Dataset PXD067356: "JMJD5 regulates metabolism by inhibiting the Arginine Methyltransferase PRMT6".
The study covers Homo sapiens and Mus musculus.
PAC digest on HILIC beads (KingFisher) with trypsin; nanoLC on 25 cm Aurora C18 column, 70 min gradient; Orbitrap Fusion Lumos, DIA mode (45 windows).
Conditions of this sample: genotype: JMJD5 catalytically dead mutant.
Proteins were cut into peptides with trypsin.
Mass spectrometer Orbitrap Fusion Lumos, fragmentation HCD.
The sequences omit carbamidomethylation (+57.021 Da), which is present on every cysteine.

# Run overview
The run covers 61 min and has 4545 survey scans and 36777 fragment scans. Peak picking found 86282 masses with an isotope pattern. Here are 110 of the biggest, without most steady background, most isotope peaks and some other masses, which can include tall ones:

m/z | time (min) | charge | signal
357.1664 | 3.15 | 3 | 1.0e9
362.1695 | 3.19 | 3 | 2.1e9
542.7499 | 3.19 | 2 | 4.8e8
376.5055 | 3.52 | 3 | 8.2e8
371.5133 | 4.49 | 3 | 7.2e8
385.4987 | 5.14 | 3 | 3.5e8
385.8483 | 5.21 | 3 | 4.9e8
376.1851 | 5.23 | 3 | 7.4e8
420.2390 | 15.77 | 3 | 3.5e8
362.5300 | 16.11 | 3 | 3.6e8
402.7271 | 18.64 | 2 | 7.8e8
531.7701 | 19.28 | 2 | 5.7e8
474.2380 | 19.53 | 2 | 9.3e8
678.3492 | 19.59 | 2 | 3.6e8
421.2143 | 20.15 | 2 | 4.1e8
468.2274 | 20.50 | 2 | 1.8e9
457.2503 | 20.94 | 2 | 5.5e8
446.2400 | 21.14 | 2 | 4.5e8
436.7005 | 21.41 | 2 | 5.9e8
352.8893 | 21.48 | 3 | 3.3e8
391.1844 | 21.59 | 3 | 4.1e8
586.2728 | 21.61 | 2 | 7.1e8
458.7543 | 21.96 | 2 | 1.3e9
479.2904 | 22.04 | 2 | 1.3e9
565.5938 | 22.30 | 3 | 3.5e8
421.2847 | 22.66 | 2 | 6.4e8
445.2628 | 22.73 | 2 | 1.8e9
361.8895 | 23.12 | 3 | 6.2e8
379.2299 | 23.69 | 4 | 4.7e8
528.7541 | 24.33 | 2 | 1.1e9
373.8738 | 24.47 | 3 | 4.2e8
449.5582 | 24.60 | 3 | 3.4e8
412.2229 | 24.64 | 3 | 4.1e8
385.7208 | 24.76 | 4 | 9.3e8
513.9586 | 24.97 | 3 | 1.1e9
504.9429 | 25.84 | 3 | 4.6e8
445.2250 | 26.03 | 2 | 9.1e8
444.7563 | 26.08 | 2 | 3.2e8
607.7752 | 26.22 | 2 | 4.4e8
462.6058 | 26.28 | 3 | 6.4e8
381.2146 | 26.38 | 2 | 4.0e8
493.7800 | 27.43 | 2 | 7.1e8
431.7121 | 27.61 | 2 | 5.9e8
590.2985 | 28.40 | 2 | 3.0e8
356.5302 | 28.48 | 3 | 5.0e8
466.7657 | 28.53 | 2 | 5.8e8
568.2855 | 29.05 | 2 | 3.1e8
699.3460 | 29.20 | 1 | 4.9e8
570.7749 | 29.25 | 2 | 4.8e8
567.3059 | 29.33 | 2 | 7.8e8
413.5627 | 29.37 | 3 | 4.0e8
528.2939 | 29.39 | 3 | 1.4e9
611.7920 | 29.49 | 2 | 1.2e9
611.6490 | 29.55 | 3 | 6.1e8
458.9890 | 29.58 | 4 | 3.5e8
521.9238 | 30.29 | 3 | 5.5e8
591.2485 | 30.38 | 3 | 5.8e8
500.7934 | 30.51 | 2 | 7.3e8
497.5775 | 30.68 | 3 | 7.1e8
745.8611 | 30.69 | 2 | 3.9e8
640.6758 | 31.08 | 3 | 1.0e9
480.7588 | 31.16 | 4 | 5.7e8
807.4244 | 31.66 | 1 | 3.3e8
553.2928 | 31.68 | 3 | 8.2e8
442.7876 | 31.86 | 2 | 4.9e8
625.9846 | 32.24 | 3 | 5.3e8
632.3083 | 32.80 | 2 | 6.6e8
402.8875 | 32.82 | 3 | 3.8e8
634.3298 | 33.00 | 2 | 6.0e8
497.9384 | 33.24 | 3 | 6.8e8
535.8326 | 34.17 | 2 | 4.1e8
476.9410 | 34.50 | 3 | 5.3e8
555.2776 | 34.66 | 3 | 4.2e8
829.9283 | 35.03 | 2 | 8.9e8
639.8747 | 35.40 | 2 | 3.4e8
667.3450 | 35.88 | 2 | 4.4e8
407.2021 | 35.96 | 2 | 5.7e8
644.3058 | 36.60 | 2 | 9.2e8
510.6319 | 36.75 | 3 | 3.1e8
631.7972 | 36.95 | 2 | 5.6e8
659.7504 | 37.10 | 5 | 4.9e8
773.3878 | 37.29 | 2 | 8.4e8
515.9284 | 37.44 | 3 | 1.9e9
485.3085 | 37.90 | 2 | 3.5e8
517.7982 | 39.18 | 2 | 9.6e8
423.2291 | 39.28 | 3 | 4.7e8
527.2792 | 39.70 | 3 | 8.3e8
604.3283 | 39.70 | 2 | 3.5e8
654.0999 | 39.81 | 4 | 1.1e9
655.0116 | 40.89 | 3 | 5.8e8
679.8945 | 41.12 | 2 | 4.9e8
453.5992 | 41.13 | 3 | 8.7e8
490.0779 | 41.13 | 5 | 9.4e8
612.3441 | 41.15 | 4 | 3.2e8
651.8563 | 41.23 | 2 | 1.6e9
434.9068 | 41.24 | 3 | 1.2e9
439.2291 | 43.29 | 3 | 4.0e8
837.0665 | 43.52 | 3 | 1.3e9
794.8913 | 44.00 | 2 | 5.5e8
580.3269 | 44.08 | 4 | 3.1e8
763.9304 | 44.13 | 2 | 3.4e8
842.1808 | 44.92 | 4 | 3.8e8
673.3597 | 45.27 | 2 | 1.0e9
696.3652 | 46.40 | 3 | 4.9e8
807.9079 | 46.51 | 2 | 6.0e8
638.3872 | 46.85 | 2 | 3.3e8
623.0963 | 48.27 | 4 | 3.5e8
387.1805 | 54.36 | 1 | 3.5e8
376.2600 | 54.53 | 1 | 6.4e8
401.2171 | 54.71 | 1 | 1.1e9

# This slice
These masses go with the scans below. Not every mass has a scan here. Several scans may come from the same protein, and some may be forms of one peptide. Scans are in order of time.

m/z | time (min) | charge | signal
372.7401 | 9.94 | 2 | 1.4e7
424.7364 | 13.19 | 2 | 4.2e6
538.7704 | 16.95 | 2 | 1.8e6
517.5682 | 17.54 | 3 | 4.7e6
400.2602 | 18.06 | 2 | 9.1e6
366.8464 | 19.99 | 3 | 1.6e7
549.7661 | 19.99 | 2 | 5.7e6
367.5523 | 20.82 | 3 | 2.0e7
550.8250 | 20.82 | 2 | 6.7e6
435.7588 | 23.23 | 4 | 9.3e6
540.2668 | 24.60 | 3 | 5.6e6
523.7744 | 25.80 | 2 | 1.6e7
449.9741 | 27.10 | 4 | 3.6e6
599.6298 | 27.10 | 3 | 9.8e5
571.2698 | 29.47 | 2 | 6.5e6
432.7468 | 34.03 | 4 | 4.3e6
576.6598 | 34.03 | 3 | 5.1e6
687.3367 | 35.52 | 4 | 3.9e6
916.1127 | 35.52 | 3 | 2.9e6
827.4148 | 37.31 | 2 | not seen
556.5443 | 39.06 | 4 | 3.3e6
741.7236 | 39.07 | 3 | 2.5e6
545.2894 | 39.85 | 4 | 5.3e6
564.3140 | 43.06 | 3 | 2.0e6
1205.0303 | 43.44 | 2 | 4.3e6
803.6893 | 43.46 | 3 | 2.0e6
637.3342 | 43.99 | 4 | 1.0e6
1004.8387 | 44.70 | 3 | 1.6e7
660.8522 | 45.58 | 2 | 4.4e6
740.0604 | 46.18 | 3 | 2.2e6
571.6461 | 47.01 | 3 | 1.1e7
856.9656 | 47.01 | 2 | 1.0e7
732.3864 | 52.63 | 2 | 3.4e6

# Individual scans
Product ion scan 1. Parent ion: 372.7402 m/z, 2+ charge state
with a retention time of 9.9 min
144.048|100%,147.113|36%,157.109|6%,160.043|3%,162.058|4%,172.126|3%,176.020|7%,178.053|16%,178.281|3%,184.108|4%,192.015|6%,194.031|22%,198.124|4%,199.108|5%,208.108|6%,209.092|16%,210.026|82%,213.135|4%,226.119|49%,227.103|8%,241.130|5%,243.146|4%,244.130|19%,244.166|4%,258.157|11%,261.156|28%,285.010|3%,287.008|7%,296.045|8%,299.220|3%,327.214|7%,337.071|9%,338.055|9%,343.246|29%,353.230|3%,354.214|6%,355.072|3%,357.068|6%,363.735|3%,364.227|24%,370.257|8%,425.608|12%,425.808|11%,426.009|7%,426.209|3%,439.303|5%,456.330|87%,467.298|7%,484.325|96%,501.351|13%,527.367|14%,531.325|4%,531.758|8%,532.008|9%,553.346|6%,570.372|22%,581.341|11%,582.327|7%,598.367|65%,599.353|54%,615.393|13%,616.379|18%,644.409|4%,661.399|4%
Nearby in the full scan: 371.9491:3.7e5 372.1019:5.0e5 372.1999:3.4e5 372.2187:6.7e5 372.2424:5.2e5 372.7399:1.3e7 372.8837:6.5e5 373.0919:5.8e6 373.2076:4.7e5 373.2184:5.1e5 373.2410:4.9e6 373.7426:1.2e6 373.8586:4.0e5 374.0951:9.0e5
Proposed peptide: unassigned

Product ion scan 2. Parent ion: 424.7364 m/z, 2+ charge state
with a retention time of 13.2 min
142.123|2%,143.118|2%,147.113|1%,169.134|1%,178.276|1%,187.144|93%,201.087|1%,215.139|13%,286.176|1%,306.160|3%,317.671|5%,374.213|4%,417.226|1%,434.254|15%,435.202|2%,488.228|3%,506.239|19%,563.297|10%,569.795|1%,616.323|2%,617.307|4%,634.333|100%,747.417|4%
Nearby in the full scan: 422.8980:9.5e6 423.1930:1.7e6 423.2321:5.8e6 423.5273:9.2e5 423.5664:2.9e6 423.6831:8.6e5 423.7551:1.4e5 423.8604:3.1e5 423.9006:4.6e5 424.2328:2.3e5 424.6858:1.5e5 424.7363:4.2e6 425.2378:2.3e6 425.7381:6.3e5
Proposed peptide: TIAEMRK 99%
Peak annotations: 147.113 y1, 187.144 a2, 201.087 int AE, 215.139 b2, 286.176 b3, 317.671 y5^2, 374.213 y6^2, 417.226 y3-NH3, 434.254 y3, 488.228 int AEMR, 563.297 y4, 616.323 y5-H2O, 617.307 y5-NH3, 634.333 y5, 747.417 y6

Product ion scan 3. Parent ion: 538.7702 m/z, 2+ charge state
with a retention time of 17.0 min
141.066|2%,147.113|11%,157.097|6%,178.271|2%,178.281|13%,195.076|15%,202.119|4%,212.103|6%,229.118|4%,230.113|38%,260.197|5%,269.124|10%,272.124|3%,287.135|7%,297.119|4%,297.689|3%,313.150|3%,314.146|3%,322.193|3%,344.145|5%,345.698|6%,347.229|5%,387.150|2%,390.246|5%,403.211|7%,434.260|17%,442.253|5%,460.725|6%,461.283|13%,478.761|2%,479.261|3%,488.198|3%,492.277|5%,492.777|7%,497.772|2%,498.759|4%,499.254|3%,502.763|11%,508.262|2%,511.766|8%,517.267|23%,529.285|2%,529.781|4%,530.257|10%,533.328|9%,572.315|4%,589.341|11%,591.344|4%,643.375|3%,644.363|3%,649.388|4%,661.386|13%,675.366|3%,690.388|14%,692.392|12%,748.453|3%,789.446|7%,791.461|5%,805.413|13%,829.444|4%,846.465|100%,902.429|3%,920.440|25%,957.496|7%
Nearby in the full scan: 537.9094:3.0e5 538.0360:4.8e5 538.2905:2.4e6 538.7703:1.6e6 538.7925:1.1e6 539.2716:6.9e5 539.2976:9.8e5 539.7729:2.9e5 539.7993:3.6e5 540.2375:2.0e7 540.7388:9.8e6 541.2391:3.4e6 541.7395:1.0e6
Proposed peptide: (+43.01)-LDDTQASRK 85%
Peak annotations: 147.113 y1, 157.097 b1, 269.124 int QAS-H2O, 272.124 b2, 287.135 int QAS, 345.698 y6^2, 387.150 b3, 390.246 y3, 403.211 y7^2, 460.725 y8^2, 461.283 y4, 488.198 b4, 530.257 precursor-NH3^2, 572.315 y5-NH3, 589.341 y5, 690.388 y6, 805.413 y7, 902.429 y8-H2O, 920.440 y8

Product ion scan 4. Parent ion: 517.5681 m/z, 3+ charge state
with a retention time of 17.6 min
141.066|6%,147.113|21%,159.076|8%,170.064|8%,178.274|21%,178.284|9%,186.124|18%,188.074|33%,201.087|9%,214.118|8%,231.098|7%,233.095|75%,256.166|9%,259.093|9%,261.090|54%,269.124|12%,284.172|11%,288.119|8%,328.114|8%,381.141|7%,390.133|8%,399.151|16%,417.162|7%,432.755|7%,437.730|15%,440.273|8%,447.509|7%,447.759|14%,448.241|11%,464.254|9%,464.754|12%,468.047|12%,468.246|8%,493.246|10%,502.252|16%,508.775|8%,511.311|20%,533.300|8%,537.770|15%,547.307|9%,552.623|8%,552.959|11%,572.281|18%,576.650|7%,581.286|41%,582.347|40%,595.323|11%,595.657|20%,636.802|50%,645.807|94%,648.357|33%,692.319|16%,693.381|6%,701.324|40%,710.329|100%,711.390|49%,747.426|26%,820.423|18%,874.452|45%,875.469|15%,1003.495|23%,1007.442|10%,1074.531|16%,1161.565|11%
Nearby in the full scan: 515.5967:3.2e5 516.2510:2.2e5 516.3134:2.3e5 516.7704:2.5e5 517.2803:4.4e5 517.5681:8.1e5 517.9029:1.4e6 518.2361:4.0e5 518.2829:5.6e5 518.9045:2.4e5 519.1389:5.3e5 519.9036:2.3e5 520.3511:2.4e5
Proposed peptide: MEESAEYEAARHK 99%
Peak annotations: 141.066 int SA-H2O, 147.113 y1, 159.076 int SA, 201.087 int AE, 231.098 int EE-CO, 233.095 a2, 259.093 int EE, 261.090 b2, 284.172 y2, 288.119 int ESA, 390.133 b3, 417.162 int EESA, 437.730 y7^2, 440.273 y3, 493.246 y8-H2O^2, 502.252 y8^2, 511.311 y4, 537.770 y9^2, 572.281 y10-H2O^2, 581.286 y10^2, 582.347 y5, 636.802 y11-H2O^2, 645.807 y11^2, 693.381 y6-H2O, 701.324 y12-H2O^2, 710.329 y12^2, 711.390 y6, 874.452 y7, 1003.495 y8, 1074.531 y9, 1161.565 y10

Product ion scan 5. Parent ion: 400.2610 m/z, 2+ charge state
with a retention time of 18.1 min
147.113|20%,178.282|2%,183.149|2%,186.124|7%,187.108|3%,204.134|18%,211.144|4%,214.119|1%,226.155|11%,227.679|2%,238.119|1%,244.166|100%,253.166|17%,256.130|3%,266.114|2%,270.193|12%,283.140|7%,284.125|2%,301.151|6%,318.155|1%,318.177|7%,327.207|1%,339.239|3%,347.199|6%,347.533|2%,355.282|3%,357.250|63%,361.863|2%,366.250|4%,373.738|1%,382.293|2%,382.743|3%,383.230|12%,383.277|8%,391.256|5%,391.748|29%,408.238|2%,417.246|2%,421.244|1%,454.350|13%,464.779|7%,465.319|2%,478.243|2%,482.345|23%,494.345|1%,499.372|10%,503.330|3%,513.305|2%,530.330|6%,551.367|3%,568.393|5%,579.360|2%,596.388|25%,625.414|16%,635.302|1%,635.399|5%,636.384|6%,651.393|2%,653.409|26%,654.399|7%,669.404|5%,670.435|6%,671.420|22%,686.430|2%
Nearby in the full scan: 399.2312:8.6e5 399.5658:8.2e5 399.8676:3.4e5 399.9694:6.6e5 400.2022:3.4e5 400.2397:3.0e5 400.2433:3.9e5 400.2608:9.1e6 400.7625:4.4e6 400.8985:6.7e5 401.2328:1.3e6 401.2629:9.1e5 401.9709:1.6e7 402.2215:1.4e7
Proposed peptide: LRIVNGK 99%
Peak annotations: 147.113 y1, 186.124 y2-H2O, 187.108 y2-NH3, 204.134 y2, 214.119 int VN, 253.166 b2-NH3, 270.193 b2, 301.151 y3-NH3, 318.177 y3, 327.207 b6^2, 355.282 a3, 366.250 b3-NH3, 383.277 b3, 391.256 precursor-H2O^2, 391.748 precursor-NH3^2, 417.246 y4, 454.350 a4, 465.319 b4-NH3, 482.345 b4, 513.305 y5-NH3, 530.330 y5, 568.393 a5, 579.360 b5-NH3, 596.388 b5, 625.414 a6, 635.399 b6-H2O, 636.384 b6-NH3, 653.409 b6, 669.404 y6-NH3, 686.430 y6

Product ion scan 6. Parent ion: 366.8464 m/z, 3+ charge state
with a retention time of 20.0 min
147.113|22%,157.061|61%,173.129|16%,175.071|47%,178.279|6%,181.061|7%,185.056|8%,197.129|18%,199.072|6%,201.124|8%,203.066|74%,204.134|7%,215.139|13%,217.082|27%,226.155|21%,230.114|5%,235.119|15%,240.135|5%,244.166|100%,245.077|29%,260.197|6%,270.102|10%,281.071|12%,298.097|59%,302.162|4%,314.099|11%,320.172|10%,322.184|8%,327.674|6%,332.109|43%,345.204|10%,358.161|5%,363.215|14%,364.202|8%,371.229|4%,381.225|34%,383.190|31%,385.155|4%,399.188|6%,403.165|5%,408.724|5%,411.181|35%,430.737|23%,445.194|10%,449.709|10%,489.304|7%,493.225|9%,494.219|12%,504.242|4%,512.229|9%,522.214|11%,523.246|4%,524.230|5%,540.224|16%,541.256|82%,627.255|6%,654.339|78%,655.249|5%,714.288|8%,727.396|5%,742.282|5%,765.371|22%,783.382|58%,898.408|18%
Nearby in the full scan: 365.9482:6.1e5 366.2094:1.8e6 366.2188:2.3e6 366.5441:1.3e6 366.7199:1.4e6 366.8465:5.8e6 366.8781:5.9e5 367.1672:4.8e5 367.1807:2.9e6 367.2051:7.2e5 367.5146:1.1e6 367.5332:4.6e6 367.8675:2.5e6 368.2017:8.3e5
Proposed peptide: ISDELCHPK 99%
Peak annotations: 147.113 y1, 173.129 a2, 175.071 int SD-CO, 185.056 int SD-H2O, 201.124 b2, 203.066 int SD, 217.082 int DE-CO, 226.155 y2-H2O, 235.119 int HP, 244.166 y2, 245.077 int DE, 270.102 int CH-CO, 298.097 int CH, 314.099 int SDE-H2O, 327.674 y5^2, 332.109 int SDE, 358.161 int DEL, 363.215 y3-H2O, 364.202 y3-NH3, 381.225 y3, 383.190 y6-H2O^2, 385.155 int ELC-H2O, 403.165 int ELC, 411.181 int LCH, 445.194 b4, 449.709 y7^2, 493.225 y8^2, 523.246 y4-H2O, 524.230 y4-NH3, 540.224 int ELCH, 541.256 y4, 654.339 y5, 765.371 y6-H2O, 783.382 y6, 898.408 y7

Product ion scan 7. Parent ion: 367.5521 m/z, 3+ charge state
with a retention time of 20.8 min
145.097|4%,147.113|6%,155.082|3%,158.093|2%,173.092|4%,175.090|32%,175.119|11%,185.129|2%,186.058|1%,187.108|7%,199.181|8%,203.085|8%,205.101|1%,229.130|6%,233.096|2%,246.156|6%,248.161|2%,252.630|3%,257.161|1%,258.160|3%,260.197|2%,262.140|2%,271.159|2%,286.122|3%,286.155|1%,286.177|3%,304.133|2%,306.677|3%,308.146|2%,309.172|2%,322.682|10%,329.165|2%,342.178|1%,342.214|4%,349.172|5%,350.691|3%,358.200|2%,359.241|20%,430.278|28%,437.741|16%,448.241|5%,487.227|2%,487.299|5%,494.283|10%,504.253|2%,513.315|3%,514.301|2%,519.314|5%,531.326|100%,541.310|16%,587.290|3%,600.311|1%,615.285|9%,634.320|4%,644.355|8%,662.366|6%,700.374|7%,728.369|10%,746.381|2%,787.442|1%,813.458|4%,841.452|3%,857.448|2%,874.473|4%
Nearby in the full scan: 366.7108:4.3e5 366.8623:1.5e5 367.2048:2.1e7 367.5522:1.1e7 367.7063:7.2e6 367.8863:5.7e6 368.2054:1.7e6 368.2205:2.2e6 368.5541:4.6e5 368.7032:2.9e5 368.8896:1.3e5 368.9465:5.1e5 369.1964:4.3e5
Proposed peptide: LLSERNQLK 90%
Peak annotations: 147.113 y1, 199.181 a2, 260.197 y2, 437.741 y7^2, 494.283 y8^2, 787.442 y6, 813.458 a7, 841.452 b7, 857.448 y7-NH3, 874.473 y7
Likely also present: AMTALAR (2+, m/z 367.20): 175.119 y1, 203.085 b2, 246.156 y2, 304.133 b3, 359.241 y3, 430.278 y4, 531.326 y5, 662.366 y6

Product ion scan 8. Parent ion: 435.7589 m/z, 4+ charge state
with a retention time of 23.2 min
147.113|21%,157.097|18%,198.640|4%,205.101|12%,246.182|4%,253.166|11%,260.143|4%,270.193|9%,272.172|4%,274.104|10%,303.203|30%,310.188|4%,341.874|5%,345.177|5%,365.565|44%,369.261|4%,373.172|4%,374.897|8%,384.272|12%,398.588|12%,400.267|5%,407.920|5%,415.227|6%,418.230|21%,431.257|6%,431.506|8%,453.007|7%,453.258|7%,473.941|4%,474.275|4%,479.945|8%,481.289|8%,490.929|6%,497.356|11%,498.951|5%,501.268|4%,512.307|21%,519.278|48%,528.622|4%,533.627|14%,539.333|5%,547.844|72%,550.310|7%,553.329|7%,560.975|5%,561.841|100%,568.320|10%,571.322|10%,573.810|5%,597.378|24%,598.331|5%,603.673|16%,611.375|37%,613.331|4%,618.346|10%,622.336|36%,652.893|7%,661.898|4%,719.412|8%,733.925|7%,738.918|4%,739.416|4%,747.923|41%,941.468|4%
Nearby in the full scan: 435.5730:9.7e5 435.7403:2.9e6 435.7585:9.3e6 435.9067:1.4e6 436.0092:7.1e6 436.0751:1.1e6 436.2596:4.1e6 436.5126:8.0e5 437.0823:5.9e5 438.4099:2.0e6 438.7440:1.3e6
Proposed peptide: IRVKPDRTGVVTDGVK 99%
Peak annotations: 147.113 y1, 157.097 int GV, 246.182 y2, 253.166 b2-NH3, 260.143 y5^2, 270.193 b2, 274.104 int TDG, 303.203 y3, 341.874 b9^3, 369.261 b3, 373.172 int VTDG, 374.897 b10^3, 384.272 int RVK, 407.920 b11^3, 415.227 y12^3, 418.230 y4, 431.257 precursor-H2O^4, 431.506 precursor-NH3^4, 479.945 b13^3, 497.356 b4, 498.951 b14^3, 501.268 y5-H2O, 512.307 b9^2, 519.278 y5, 553.329 b10-NH3^2, 561.841 b10^2, 573.810 y11^2, 611.375 b11^2, 613.331 y12-H2O^2, 618.346 y6, 622.336 y12^2, 652.893 b12-H2O^2, 661.898 b12^2, 719.412 b13^2, 738.918 b14-H2O^2, 739.416 b14-NH3^2, 747.923 b14^2

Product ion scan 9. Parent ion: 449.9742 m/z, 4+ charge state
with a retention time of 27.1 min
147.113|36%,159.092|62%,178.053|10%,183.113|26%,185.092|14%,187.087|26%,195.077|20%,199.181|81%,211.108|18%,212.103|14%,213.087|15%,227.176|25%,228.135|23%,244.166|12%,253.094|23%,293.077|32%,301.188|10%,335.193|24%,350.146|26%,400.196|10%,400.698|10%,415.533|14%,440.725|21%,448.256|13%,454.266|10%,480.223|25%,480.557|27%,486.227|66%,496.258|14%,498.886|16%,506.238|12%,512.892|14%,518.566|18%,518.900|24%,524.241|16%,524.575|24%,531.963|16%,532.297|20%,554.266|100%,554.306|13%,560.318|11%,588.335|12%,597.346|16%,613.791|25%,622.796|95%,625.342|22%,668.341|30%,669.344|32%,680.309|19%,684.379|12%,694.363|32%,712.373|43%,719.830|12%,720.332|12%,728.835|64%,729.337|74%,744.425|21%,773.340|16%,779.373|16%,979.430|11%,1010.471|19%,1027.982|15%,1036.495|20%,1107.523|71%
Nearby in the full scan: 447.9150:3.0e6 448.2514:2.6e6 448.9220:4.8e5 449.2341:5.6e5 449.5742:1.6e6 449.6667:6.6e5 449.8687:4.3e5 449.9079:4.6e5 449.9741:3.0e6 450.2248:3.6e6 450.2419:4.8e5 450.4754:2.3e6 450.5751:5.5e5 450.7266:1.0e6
Proposed peptide: ILNPDHPCFRPDSTK 99%
Peak annotations: 147.113 y1, 185.092 int PD-CO, 199.181 a2, 212.103 int NP, 213.087 int PD, 227.176 b2, 228.135 int LN, 253.094 int DH, 335.193 y3, 350.146 int PDH, 415.533 y10^3, 486.227 y12^3, 524.241 y13^3, 524.575 y13^3 iso1, 554.266 y9^2, 613.791 y10-H2O^2, 622.796 y10^2, 680.309 y11^2, 719.830 y12-H2O^2, 720.332 y12-H2O^2 iso1, 728.835 y12^2, 729.337 y12^2 iso1, 773.340 int PCFRPD, 1010.471 y8, 1107.523 y9

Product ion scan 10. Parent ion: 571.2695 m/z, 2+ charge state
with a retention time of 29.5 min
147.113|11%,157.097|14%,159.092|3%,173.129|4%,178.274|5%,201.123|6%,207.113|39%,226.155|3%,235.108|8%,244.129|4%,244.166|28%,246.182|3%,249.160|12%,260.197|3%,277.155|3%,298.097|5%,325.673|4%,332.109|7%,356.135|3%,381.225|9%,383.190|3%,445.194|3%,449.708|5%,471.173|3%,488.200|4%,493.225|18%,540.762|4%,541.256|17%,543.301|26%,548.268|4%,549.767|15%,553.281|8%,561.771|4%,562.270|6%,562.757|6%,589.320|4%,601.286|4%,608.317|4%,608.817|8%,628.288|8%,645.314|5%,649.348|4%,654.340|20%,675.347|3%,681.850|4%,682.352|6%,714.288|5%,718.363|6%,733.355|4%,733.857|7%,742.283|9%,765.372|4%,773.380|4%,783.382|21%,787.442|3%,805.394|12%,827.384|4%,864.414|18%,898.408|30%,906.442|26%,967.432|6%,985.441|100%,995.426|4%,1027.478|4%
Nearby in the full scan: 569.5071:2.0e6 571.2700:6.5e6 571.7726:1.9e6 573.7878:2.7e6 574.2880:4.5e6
Against scan 6, the neutral mass is about 43.01 Da heavier. Shared peaks include that scan's y2, y3, y4, y5, y6, y7, y7^2 and y8^2. Moved by the same mass: scan 6's b2 to 244.129, b4 to 488.200.
Proposed peptide: (+43.01)-ISDELCHPK 75%
Peak annotations: 147.113 y1, 157.097 b1, 226.155 y2-H2O, 244.129 b2, 244.166 y2, 298.097 int CH, 332.109 int SDE, 381.225 y3, 383.190 y6-H2O^2, 445.194 int SDEL, 449.708 y7^2, 488.200 b4, 493.225 y8^2, 541.256 y4, 562.757 precursor-NH3^2, 601.286 b5, 654.340 y5, 765.372 y6-H2O, 783.382 y6, 898.408 y7, 967.432 y8-H2O, 985.441 y8, 995.426 b8

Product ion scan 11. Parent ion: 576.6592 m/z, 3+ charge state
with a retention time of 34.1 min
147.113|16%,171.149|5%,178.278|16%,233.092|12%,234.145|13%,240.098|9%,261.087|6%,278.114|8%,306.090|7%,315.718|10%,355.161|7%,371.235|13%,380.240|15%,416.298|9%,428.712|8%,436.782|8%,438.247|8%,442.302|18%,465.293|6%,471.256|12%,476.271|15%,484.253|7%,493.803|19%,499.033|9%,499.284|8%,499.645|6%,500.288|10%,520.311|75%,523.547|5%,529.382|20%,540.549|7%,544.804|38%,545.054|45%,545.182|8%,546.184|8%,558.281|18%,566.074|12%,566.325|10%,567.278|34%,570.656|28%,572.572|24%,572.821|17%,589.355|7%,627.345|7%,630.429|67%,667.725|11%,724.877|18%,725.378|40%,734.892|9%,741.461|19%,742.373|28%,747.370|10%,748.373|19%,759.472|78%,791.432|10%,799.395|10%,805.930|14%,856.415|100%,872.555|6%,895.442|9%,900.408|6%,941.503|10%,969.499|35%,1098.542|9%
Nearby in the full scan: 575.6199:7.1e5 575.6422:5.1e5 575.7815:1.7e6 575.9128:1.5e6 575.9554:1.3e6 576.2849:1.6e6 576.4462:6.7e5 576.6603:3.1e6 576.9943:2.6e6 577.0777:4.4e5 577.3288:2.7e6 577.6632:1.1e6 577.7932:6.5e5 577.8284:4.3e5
Proposed peptide: VEREIDGGLETLRLK 99%
Peak annotations: 147.113 y1, 315.718 y5^2, 371.235 y6-H2O^2, 380.240 y6^2, 416.298 y3, 428.712 b8^2, 436.782 y7^2, 465.293 y8^2, 493.803 y9^2, 529.382 y4, 570.656 precursor-H2O^3, 627.345 b5, 630.429 y5, 734.892 b13^2, 741.461 y6-H2O, 742.373 b6, 759.472 y6, 791.432 b14^2, 799.395 b7, 856.415 b8, 872.555 y7, 941.503 a9, 969.499 b9, 1098.542 b10

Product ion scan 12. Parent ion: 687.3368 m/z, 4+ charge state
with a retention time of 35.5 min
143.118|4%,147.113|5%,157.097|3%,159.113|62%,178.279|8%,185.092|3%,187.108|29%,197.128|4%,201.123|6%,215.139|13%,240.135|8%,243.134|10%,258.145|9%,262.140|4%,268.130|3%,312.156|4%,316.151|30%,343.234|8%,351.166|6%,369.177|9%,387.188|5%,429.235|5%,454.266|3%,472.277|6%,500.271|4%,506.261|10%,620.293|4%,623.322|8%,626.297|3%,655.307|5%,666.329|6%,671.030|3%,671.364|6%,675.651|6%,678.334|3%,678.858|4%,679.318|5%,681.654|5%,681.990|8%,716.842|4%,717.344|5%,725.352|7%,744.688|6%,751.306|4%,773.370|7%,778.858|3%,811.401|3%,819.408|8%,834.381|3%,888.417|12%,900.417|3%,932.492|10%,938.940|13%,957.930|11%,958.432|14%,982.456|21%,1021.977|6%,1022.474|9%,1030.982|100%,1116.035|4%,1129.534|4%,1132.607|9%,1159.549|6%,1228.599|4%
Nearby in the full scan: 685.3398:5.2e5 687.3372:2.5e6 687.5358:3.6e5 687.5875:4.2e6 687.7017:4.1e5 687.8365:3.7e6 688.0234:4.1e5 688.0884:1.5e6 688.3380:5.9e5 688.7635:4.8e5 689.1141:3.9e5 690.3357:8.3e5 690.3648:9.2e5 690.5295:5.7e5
Proposed peptide: SVELSGLPSTSQQHFARSPACPFDK 99%
Peak annotations: 147.113 y1, 157.097 int PS-CO, 159.113 a2, 185.092 int PS, 187.108 b2, 201.123 int LS, 215.139 int EL-CO, 240.135 int LSG-H2O, 243.134 int EL, 258.145 int LSG, 262.140 y2, 316.151 b3, 387.188 int ELSG, 429.235 b4, 506.261 y4, 626.297 y16^3, 655.307 y17^3, 716.842 y12^2, 717.344 y12^2 iso1, 725.352 y19^3, 773.370 y21^3, 834.381 y7, 888.417 y15^2, 938.940 y16^2, 982.456 y17^2, 1021.977 y18-H2O^2, 1022.474 y18-NH3^2, 1030.982 y18^2, 1116.035 y20^2, 1159.549 y21^2

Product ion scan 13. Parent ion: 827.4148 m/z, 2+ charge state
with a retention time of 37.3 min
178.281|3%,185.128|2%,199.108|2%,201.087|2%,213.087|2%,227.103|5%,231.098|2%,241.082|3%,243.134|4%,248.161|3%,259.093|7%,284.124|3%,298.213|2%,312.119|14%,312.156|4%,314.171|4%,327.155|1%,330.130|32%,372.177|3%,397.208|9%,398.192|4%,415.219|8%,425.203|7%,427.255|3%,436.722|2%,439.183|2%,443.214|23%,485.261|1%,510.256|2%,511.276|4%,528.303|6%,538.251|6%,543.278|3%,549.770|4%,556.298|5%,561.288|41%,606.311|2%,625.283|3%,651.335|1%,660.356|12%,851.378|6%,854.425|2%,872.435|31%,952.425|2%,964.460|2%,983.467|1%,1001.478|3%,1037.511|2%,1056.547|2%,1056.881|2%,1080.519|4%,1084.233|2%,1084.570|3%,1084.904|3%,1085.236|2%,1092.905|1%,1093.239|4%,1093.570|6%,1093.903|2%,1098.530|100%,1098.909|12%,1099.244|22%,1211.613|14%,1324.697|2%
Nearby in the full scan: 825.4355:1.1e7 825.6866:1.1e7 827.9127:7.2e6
Proposed peptide: EEALLPEPDVPTDTK 99%
Peak annotations: 185.128 int AL, 199.108 int PT, 201.087 int EA, 213.087 int PD, 227.103 int PE, 231.098 a2, 241.082 b2-H2O, 248.161 y2, 259.093 b2, 298.213 int ALL, 312.119 b3-H2O, 312.156 int PDV, 314.171 int EAL, 330.130 b3, 415.219 a4, 425.203 b4-H2O, 427.255 int EALL, 436.722 y8^2, 439.183 int PEPD, 443.214 b4, 510.256 int PDVPT, 528.303 a5, 538.251 int PEPDV, 543.278 y5-H2O, 549.770 y10^2, 556.298 b5, 561.288 y5, 606.311 y11^2, 625.283 int PDVPTD, 660.356 y6, 854.425 y8-H2O, 872.435 y8, 983.467 y9-H2O, 1001.478 y9, 1080.519 y10-H2O, 1098.530 y10, 1211.613 y11, 1324.697 y12

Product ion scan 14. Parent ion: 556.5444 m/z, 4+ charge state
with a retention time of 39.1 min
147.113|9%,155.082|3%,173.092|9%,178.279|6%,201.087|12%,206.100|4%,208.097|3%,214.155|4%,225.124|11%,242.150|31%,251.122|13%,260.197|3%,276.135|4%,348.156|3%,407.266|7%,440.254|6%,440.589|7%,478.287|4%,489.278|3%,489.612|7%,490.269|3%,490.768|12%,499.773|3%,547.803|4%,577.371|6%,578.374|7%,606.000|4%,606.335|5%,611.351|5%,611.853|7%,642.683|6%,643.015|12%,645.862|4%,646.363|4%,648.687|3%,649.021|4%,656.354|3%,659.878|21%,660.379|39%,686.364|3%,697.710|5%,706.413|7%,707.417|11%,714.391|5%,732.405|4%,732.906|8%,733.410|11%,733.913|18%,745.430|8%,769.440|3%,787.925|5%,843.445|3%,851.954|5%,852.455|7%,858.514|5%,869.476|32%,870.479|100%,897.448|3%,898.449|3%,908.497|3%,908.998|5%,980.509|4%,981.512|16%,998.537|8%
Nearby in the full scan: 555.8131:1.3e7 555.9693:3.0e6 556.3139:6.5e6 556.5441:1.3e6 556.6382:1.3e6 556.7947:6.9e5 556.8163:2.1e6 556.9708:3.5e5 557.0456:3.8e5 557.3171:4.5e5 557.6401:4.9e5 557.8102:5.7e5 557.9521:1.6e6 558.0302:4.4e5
Proposed peptide: MFQIQFHTGFVPRNATTVK isolated at M+1 90%
Peak annotations: 147.113 y1, 251.122 a2, 606.000 y16^3, 606.335 y16^3 iso1, 645.862 y12^2, 646.363 y12^2 iso1, 648.687 y17^3, 649.021 y17^3 iso1, 697.710 y18^3, 714.391 y13^2, 787.925 y14^2, 843.445 y15-NH3^2, 851.954 y15^2, 852.455 y15^2 iso1, 869.476 y8-NH3, 870.479 y8-NH3 iso1, 908.497 y16^2, 908.998 y16^2 iso1

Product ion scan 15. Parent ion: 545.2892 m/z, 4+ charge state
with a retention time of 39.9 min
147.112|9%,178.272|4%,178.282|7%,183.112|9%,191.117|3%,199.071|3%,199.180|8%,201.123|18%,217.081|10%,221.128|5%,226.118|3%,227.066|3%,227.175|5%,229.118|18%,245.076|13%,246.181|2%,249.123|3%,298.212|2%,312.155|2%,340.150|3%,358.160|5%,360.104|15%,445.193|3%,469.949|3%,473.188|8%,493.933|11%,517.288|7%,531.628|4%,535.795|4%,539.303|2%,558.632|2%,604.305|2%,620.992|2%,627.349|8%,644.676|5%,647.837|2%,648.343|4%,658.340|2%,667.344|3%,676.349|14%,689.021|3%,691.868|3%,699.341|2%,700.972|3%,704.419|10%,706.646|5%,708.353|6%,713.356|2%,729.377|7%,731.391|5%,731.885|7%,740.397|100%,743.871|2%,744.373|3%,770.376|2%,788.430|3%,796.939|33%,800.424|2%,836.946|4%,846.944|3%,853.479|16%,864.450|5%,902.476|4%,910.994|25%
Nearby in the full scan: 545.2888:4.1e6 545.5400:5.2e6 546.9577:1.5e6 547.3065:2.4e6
Proposed peptide: LDEDIIPELRFYRHYAK 99%
Peak annotations: 147.112 y1, 199.180 int II-CO, 201.123 a2, 217.081 int DE-CO, 227.066 int DE-H2O, 227.175 int II, 229.118 b2, 245.076 int DE, 340.150 b3-H2O, 358.160 b3, 360.104 int DED, 445.193 a4, 473.188 b4, 493.933 y11^3, 531.628 y12^3, 627.349 y9^2, 689.021 y16^3, 691.868 y10^2, 731.391 y11-H2O^2, 731.885 y11-NH3^2, 740.397 y11^2, 744.373 b12-NH3^2, 788.430 y12-NH3^2, 796.939 y12^2, 853.479 y13^2, 902.476 y14-NH3^2, 910.994 y14^2

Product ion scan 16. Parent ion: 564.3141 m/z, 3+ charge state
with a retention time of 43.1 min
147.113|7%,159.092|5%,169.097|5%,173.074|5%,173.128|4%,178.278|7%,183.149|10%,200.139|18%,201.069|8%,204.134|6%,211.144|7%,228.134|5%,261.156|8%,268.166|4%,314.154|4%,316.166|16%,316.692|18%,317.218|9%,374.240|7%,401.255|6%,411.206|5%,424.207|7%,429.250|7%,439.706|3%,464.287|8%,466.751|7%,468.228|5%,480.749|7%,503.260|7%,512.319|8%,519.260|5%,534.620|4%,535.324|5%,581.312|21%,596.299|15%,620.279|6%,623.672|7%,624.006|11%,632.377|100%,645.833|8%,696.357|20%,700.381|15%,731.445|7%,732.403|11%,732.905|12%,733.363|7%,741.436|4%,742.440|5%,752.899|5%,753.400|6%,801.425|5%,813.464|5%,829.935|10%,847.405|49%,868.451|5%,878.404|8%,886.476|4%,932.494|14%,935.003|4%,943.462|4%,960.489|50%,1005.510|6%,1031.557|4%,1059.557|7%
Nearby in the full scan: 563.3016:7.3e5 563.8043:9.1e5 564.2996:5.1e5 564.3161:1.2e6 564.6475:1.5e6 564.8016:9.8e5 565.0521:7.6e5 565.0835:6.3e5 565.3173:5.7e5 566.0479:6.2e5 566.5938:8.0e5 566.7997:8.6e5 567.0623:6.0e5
Proposed peptide: NIARDYNLVPAFLGK 99%
Peak annotations: 147.113 y1, 169.097 int PA, 200.139 a2, 204.134 y2, 228.134 b2, 268.166 y5^2, 316.166 int PAF, 316.692 y6^2, 317.218 y3, 424.207 b7^2, 429.250 int PAFL, 464.287 y4, 480.749 b8^2, 535.324 y5, 632.377 y6, 731.445 y7, 732.403 y13^2, 732.905 y13^2 iso1, 733.363 b6, 847.405 b7, 932.494 a8, 943.462 b8-NH3, 960.489 b8, 1031.557 a9, 1059.557 b9

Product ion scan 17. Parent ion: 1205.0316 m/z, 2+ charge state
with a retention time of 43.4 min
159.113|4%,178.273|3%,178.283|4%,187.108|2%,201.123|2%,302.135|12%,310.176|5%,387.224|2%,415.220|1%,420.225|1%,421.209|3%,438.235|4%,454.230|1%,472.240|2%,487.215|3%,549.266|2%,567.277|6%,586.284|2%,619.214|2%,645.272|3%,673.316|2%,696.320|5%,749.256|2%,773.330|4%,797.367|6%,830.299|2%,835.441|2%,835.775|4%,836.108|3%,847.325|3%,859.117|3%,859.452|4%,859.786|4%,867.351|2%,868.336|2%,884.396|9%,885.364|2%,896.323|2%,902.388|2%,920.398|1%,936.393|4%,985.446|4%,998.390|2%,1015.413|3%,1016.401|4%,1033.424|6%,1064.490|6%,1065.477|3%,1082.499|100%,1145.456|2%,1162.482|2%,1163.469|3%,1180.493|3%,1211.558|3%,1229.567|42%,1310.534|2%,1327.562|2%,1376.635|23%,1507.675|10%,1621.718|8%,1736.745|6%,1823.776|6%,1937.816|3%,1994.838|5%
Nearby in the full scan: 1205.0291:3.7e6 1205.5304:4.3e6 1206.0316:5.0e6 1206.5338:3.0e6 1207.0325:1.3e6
Proposed peptide: SVDLGNSDNMFFPTSTEEQYK 99%
Peak annotations: 159.113 a2, 187.108 b2, 302.135 b3, 310.176 y2, 387.224 a4, 415.220 b4, 420.225 y3-H2O, 421.209 y3-NH3, 438.235 y3, 454.230 b5-H2O, 472.240 b5, 549.266 y4-H2O, 567.277 y4, 586.284 b6, 645.272 int PTSTEE, 673.316 b7, 696.320 y5, 797.367 y6, 884.396 y7, 885.364 b9-NH3, 902.388 b9, 985.446 y8, 1015.413 b10-H2O, 1016.401 b10-NH3, 1033.424 b10, 1064.490 y9-H2O, 1065.477 y9-NH3, 1082.499 y9, 1162.482 b11-H2O, 1163.469 b11-NH3, 1180.493 b11, 1211.558 y10-H2O, 1229.567 y10, 1310.534 b12-NH3, 1327.562 b12, 1376.635 y11, 1507.675 y12, 1621.718 y13, 1736.745 y14, 1823.776 y15, 1937.816 y16, 1994.838 y17

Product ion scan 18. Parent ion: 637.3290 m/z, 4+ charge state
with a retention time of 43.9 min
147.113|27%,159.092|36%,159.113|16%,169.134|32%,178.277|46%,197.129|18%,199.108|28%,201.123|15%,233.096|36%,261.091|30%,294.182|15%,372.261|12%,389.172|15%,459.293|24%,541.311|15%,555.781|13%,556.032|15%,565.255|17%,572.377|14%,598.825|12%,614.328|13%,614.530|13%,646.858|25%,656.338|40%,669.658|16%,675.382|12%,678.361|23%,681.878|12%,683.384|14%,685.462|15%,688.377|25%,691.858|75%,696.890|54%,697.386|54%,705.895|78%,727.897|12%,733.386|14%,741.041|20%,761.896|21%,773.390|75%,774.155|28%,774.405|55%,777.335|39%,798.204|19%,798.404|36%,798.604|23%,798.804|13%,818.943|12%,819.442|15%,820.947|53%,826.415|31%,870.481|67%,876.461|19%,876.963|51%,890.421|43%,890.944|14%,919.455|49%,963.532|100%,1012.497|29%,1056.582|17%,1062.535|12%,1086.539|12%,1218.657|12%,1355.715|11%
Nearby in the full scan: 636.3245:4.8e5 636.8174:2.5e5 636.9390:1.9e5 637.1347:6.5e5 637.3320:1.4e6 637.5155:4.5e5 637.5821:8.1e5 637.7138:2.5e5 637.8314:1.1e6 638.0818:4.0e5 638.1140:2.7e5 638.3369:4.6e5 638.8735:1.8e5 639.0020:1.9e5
Proposed peptide: MESSSVSVVSVVHDTSTELLSPKK 99%
Peak annotations: 147.113 y1, 233.096 a2, 261.091 b2, 372.261 y3, 459.293 y4, 572.377 y5, 678.361 y12^2, 685.462 y6, 727.897 y13^2, 820.947 y15^2, 870.481 y16^2, 963.532 y18^2, 1056.582 y20^2, 1218.657 y11, 1355.715 y12

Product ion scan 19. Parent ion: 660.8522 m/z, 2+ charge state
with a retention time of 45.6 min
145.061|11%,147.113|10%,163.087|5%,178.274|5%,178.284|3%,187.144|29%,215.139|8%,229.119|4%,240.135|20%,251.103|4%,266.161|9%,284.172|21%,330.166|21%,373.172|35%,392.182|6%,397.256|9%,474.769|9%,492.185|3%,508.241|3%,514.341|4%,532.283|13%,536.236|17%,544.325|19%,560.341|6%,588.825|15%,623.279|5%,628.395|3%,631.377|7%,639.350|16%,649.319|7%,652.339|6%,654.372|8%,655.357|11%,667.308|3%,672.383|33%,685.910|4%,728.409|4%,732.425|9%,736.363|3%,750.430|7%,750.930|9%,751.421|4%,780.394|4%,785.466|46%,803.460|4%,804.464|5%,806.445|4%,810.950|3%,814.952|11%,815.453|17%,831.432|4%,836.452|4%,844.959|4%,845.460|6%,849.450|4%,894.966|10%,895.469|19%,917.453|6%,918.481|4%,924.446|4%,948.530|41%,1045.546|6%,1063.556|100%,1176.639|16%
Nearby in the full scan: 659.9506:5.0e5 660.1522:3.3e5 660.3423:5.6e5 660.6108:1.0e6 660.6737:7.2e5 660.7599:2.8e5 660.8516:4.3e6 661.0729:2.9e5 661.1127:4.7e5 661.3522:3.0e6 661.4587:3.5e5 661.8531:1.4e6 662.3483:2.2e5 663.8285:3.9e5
Proposed peptide: (+43.01)-TIDYIQFLHK 90%
Peak annotations: 145.061 b1, 147.113 y1, 229.119 int ID, 240.135 b2-H2O, 266.161 y2-H2O, 284.172 y2, 373.172 b3, 392.182 int IDY, 397.256 y3, 474.769 y7^2, 508.241 a4, 532.283 y8^2, 536.236 b4, 544.325 y4, 588.825 y9^2, 649.319 b5, 652.339 precursor-NH3^2, 655.357 y5-NH3, 672.383 y5, 785.466 y6, 924.446 b7, 948.530 y7, 1045.546 y8-H2O, 1063.556 y8, 1176.639 y9

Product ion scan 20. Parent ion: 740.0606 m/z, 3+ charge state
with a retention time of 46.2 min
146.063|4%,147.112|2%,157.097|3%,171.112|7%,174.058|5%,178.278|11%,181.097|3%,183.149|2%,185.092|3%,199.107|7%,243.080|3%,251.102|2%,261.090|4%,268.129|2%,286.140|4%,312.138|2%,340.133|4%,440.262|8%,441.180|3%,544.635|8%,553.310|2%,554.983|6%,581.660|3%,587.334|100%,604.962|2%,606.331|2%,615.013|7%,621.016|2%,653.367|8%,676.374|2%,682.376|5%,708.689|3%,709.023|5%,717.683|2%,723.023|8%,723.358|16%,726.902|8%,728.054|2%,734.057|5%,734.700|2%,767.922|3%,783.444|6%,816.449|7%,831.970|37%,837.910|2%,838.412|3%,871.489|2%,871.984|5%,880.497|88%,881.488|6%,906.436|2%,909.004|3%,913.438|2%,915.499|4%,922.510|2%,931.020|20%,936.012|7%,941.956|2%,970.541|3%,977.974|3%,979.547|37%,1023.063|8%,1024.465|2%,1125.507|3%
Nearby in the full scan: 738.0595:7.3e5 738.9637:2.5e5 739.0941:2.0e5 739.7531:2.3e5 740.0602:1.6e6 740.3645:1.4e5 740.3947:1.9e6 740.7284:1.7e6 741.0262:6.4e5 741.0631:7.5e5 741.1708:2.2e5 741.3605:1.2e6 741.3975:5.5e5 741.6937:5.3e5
Proposed peptide: (+42.01)-MSPTPPLFSLPEARTRFTK 99%
Peak annotations: 146.063 a1, 147.112 y1, 157.097 int SP-CO, 171.112 int PT-CO, 174.058 b1, 181.097 int PT-H2O, 185.092 int SP, 199.107 int PT, 243.080 b2-H2O, 261.090 b2, 268.129 int SPT-H2O, 286.140 int SPT, 340.133 b3-H2O, 440.262 y7^2, 441.180 b4-H2O, 553.310 y9^2, 621.016 y16^3, 653.367 y11^2, 682.376 y18^3, 726.902 y12^2, 734.057 precursor-H2O^3, 783.444 y13^2, 831.970 y14^2, 871.489 y15-H2O^2, 871.984 y15-NH3^2, 880.497 y15^2, 922.510 y16-NH3^2, 931.020 y16^2, 970.541 y17-H2O^2, 979.547 y17^2, 1023.063 y18^2

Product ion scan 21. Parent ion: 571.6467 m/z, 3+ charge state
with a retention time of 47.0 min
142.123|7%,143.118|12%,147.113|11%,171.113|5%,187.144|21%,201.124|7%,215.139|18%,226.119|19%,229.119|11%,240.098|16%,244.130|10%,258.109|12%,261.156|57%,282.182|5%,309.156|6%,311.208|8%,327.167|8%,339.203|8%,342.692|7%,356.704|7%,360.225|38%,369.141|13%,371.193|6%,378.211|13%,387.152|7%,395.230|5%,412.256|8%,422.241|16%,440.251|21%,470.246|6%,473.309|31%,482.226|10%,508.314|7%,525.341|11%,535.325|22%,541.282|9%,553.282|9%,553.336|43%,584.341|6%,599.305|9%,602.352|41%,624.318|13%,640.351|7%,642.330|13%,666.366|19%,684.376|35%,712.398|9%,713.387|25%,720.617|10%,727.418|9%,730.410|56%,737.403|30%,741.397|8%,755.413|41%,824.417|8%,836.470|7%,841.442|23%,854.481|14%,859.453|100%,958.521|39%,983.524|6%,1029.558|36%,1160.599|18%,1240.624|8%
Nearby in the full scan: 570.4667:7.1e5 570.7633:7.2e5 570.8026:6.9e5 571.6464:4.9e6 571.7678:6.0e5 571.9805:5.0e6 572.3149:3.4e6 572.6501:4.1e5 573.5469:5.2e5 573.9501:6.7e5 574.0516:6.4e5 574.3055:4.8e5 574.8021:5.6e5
Proposed peptide: LTGPALMAVEQELVNK 99%
Peak annotations: 143.118 int AV-CO, 147.113 y1, 171.113 int AV, 187.144 a2, 201.124 int VE-CO, 215.139 b2, 226.119 int GPA, 229.119 int VE, 240.098 int EQ-H2O, 244.130 y2-NH3, 258.109 int EQ, 261.156 y2, 282.182 int PAL, 327.167 int TGPA, 339.203 int GPAL, 356.704 y6-H2O^2, 360.225 y3, 369.141 int EQE-H2O, 371.193 int QEL, 387.152 int EQE, 412.256 a5, 422.241 b5-H2O, 440.251 b5, 473.309 y4, 525.341 a6, 535.325 b6-H2O, 553.336 b6, 584.341 y5-H2O, 602.352 y5, 666.366 b7-H2O, 684.376 b7, 712.398 y6-H2O, 713.387 y6-NH3, 727.418 a8, 730.410 y6, 737.403 b8-H2O, 755.413 b8, 836.470 b9-H2O, 841.442 y7-H2O, 854.481 b9, 859.453 y7, 958.521 y8, 983.524 b10, 1029.558 y9, 1160.599 y10, 1240.624 b12

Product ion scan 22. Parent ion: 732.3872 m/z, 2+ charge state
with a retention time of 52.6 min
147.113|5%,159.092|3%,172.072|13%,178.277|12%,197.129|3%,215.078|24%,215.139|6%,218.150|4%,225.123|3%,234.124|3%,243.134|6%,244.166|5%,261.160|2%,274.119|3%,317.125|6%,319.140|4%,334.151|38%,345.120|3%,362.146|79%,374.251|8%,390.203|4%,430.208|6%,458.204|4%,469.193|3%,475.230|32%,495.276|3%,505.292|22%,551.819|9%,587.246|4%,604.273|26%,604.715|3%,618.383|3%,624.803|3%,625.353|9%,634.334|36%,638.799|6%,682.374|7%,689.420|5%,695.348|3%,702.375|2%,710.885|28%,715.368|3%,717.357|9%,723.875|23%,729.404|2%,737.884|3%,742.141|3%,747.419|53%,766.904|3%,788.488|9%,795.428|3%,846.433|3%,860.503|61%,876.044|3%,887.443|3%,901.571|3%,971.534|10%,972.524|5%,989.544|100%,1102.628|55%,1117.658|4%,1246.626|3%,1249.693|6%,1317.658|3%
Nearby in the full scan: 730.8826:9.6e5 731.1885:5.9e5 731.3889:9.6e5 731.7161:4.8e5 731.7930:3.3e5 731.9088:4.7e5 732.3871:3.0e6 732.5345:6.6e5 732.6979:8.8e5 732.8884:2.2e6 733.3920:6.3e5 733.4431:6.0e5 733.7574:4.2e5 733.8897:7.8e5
Proposed peptide: (+43.01)-GNFLELLEMRAK 85%
Peak annotations: 147.113 y1, 215.078 b2, 215.139 int LE-CO, 218.150 y2, 225.123 int LE-H2O, 243.134 int LE, 261.160 int FL, 334.151 a3, 345.120 b3-NH3, 362.146 b3, 374.251 y3, 390.203 int FLE, 458.204 b4-NH3, 475.230 b4, 495.276 y8^2, 505.292 y4, 551.819 y9^2, 587.246 b5-NH3, 604.273 b5, 625.353 y10^2, 634.334 y5, 682.374 y11^2, 717.357 b6, 723.875 precursor-NH3^2, 729.404 y6-H2O, 747.419 y6, 860.503 y7, 971.534 y8-H2O, 972.524 y8-NH3, 989.544 y8, 1102.628 y9, 1246.626 b10, 1249.693 y10, 1317.658 b11

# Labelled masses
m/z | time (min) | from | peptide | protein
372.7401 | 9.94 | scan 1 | unassigned | -
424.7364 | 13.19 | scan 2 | TIAEMRK | GAK (or a close relative)
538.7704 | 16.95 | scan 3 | (+43.01)-LDDTQASRK | THOC1
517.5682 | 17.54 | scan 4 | MEESAEYEAARHK | TADA2B
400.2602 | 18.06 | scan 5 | LRIVNGK | GAK (or a close relative)
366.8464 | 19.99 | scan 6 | ISDELCHPK | ZMYM1
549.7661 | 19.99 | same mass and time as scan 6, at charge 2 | ISDELCHPK | ZMYM1
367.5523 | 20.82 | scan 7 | LLSERNQLK | BACH2
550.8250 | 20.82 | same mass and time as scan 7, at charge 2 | LLSERNQLK | BACH2
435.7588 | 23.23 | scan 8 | IRVKPDRTGVVTDGVK | ETFB
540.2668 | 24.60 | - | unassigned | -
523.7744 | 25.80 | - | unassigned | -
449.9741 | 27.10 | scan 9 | ILNPDHPCFRPDSTK | MED24
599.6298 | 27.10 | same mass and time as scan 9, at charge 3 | ILNPDHPCFRPDSTK | MED24
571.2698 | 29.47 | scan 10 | (+43.01)-ISDELCHPK (uncertain) | ZMYM1, if the peptide is right
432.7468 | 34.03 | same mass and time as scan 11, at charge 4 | VEREIDGGLETLRLK | ETFB
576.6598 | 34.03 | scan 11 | VEREIDGGLETLRLK | ETFB
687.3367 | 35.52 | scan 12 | SVELSGLPSTSQQHFARSPACPFDK | BACH2
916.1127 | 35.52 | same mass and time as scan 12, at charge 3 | SVELSGLPSTSQQHFARSPACPFDK | BACH2
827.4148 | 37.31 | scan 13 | EEALLPEPDVPTDTK | BACH2
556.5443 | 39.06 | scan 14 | MFQIQFHTGFVPRNATTVK isolated at M+1 | GAK
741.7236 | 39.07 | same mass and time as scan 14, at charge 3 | MFQIQFHTGFVPRNATTVK isolated at M+1 | GAK
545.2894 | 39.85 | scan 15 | LDEDIIPELRFYRHYAK | ZMYM1
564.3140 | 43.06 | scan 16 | NIARDYNLVPAFLGK | TADA2B
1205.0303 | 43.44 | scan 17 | SVDLGNSDNMFFPTSTEEQYK | ZMYM1
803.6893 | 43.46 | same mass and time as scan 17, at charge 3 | SVDLGNSDNMFFPTSTEEQYK | ZMYM1
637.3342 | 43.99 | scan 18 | MESSSVSVVSVVHDTSTELLSPKK | ZMYM1
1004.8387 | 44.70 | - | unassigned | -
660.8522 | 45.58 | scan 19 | (+43.01)-TIDYIQFLHK | MLX
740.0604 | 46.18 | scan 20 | (+42.01)-MSPTPPLFSLPEARTRFTK | THOC1
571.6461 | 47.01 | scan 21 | LTGPALMAVEQELVNK | ZMYM1
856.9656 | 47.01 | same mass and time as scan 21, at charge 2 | LTGPALMAVEQELVNK | ZMYM1
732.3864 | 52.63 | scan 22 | (+43.01)-GNFLELLEMRAK | ZMYM1

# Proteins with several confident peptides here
- Scans 2, 5 and 14: 3 peptides of Cyclin-G-associated kinase (GAK, O14976). These scans cover residues 269-275, 664-682 and 1200-1206 of its 1311 residues. 2 of the peptides could also come from a close relative.
- Scans 3 and 20: 2 peptides of THO complex subunit 1 (THOC1, Q96FV9). These scans cover residues 1-19 and 276-284 of its 657 residues.
- Scans 4 and 16: 2 peptides of Transcriptional adapter 2-beta (TADA2B, Q86TJ2). These scans cover residues 221-235 and 302-314 of its 420 residues.
- Scans 6, 15, 17, 18, 21 and 22: 6 peptides of Zinc finger MYM-type protein 1 (ZMYM1, Q5SVZ6). These scans cover residues 316-339, 433-441, 584-595, 944-964, 1019-1035 and 1106-1121 of its 1142 residues. Scan 10 may belong here too.
- Scans 7, 12 and 13: 3 peptides of Transcription regulator protein BACH2 (BACH2, Q9BYV9). These scans cover residues 203-217, 350-374 and 688-696 of its 841 residues.
- Scans 8 and 11: 2 peptides of Electron transfer flavoprotein subunit beta (ETFB, P38117). These scans cover residues 20-35 and 162-176 of its 255 residues.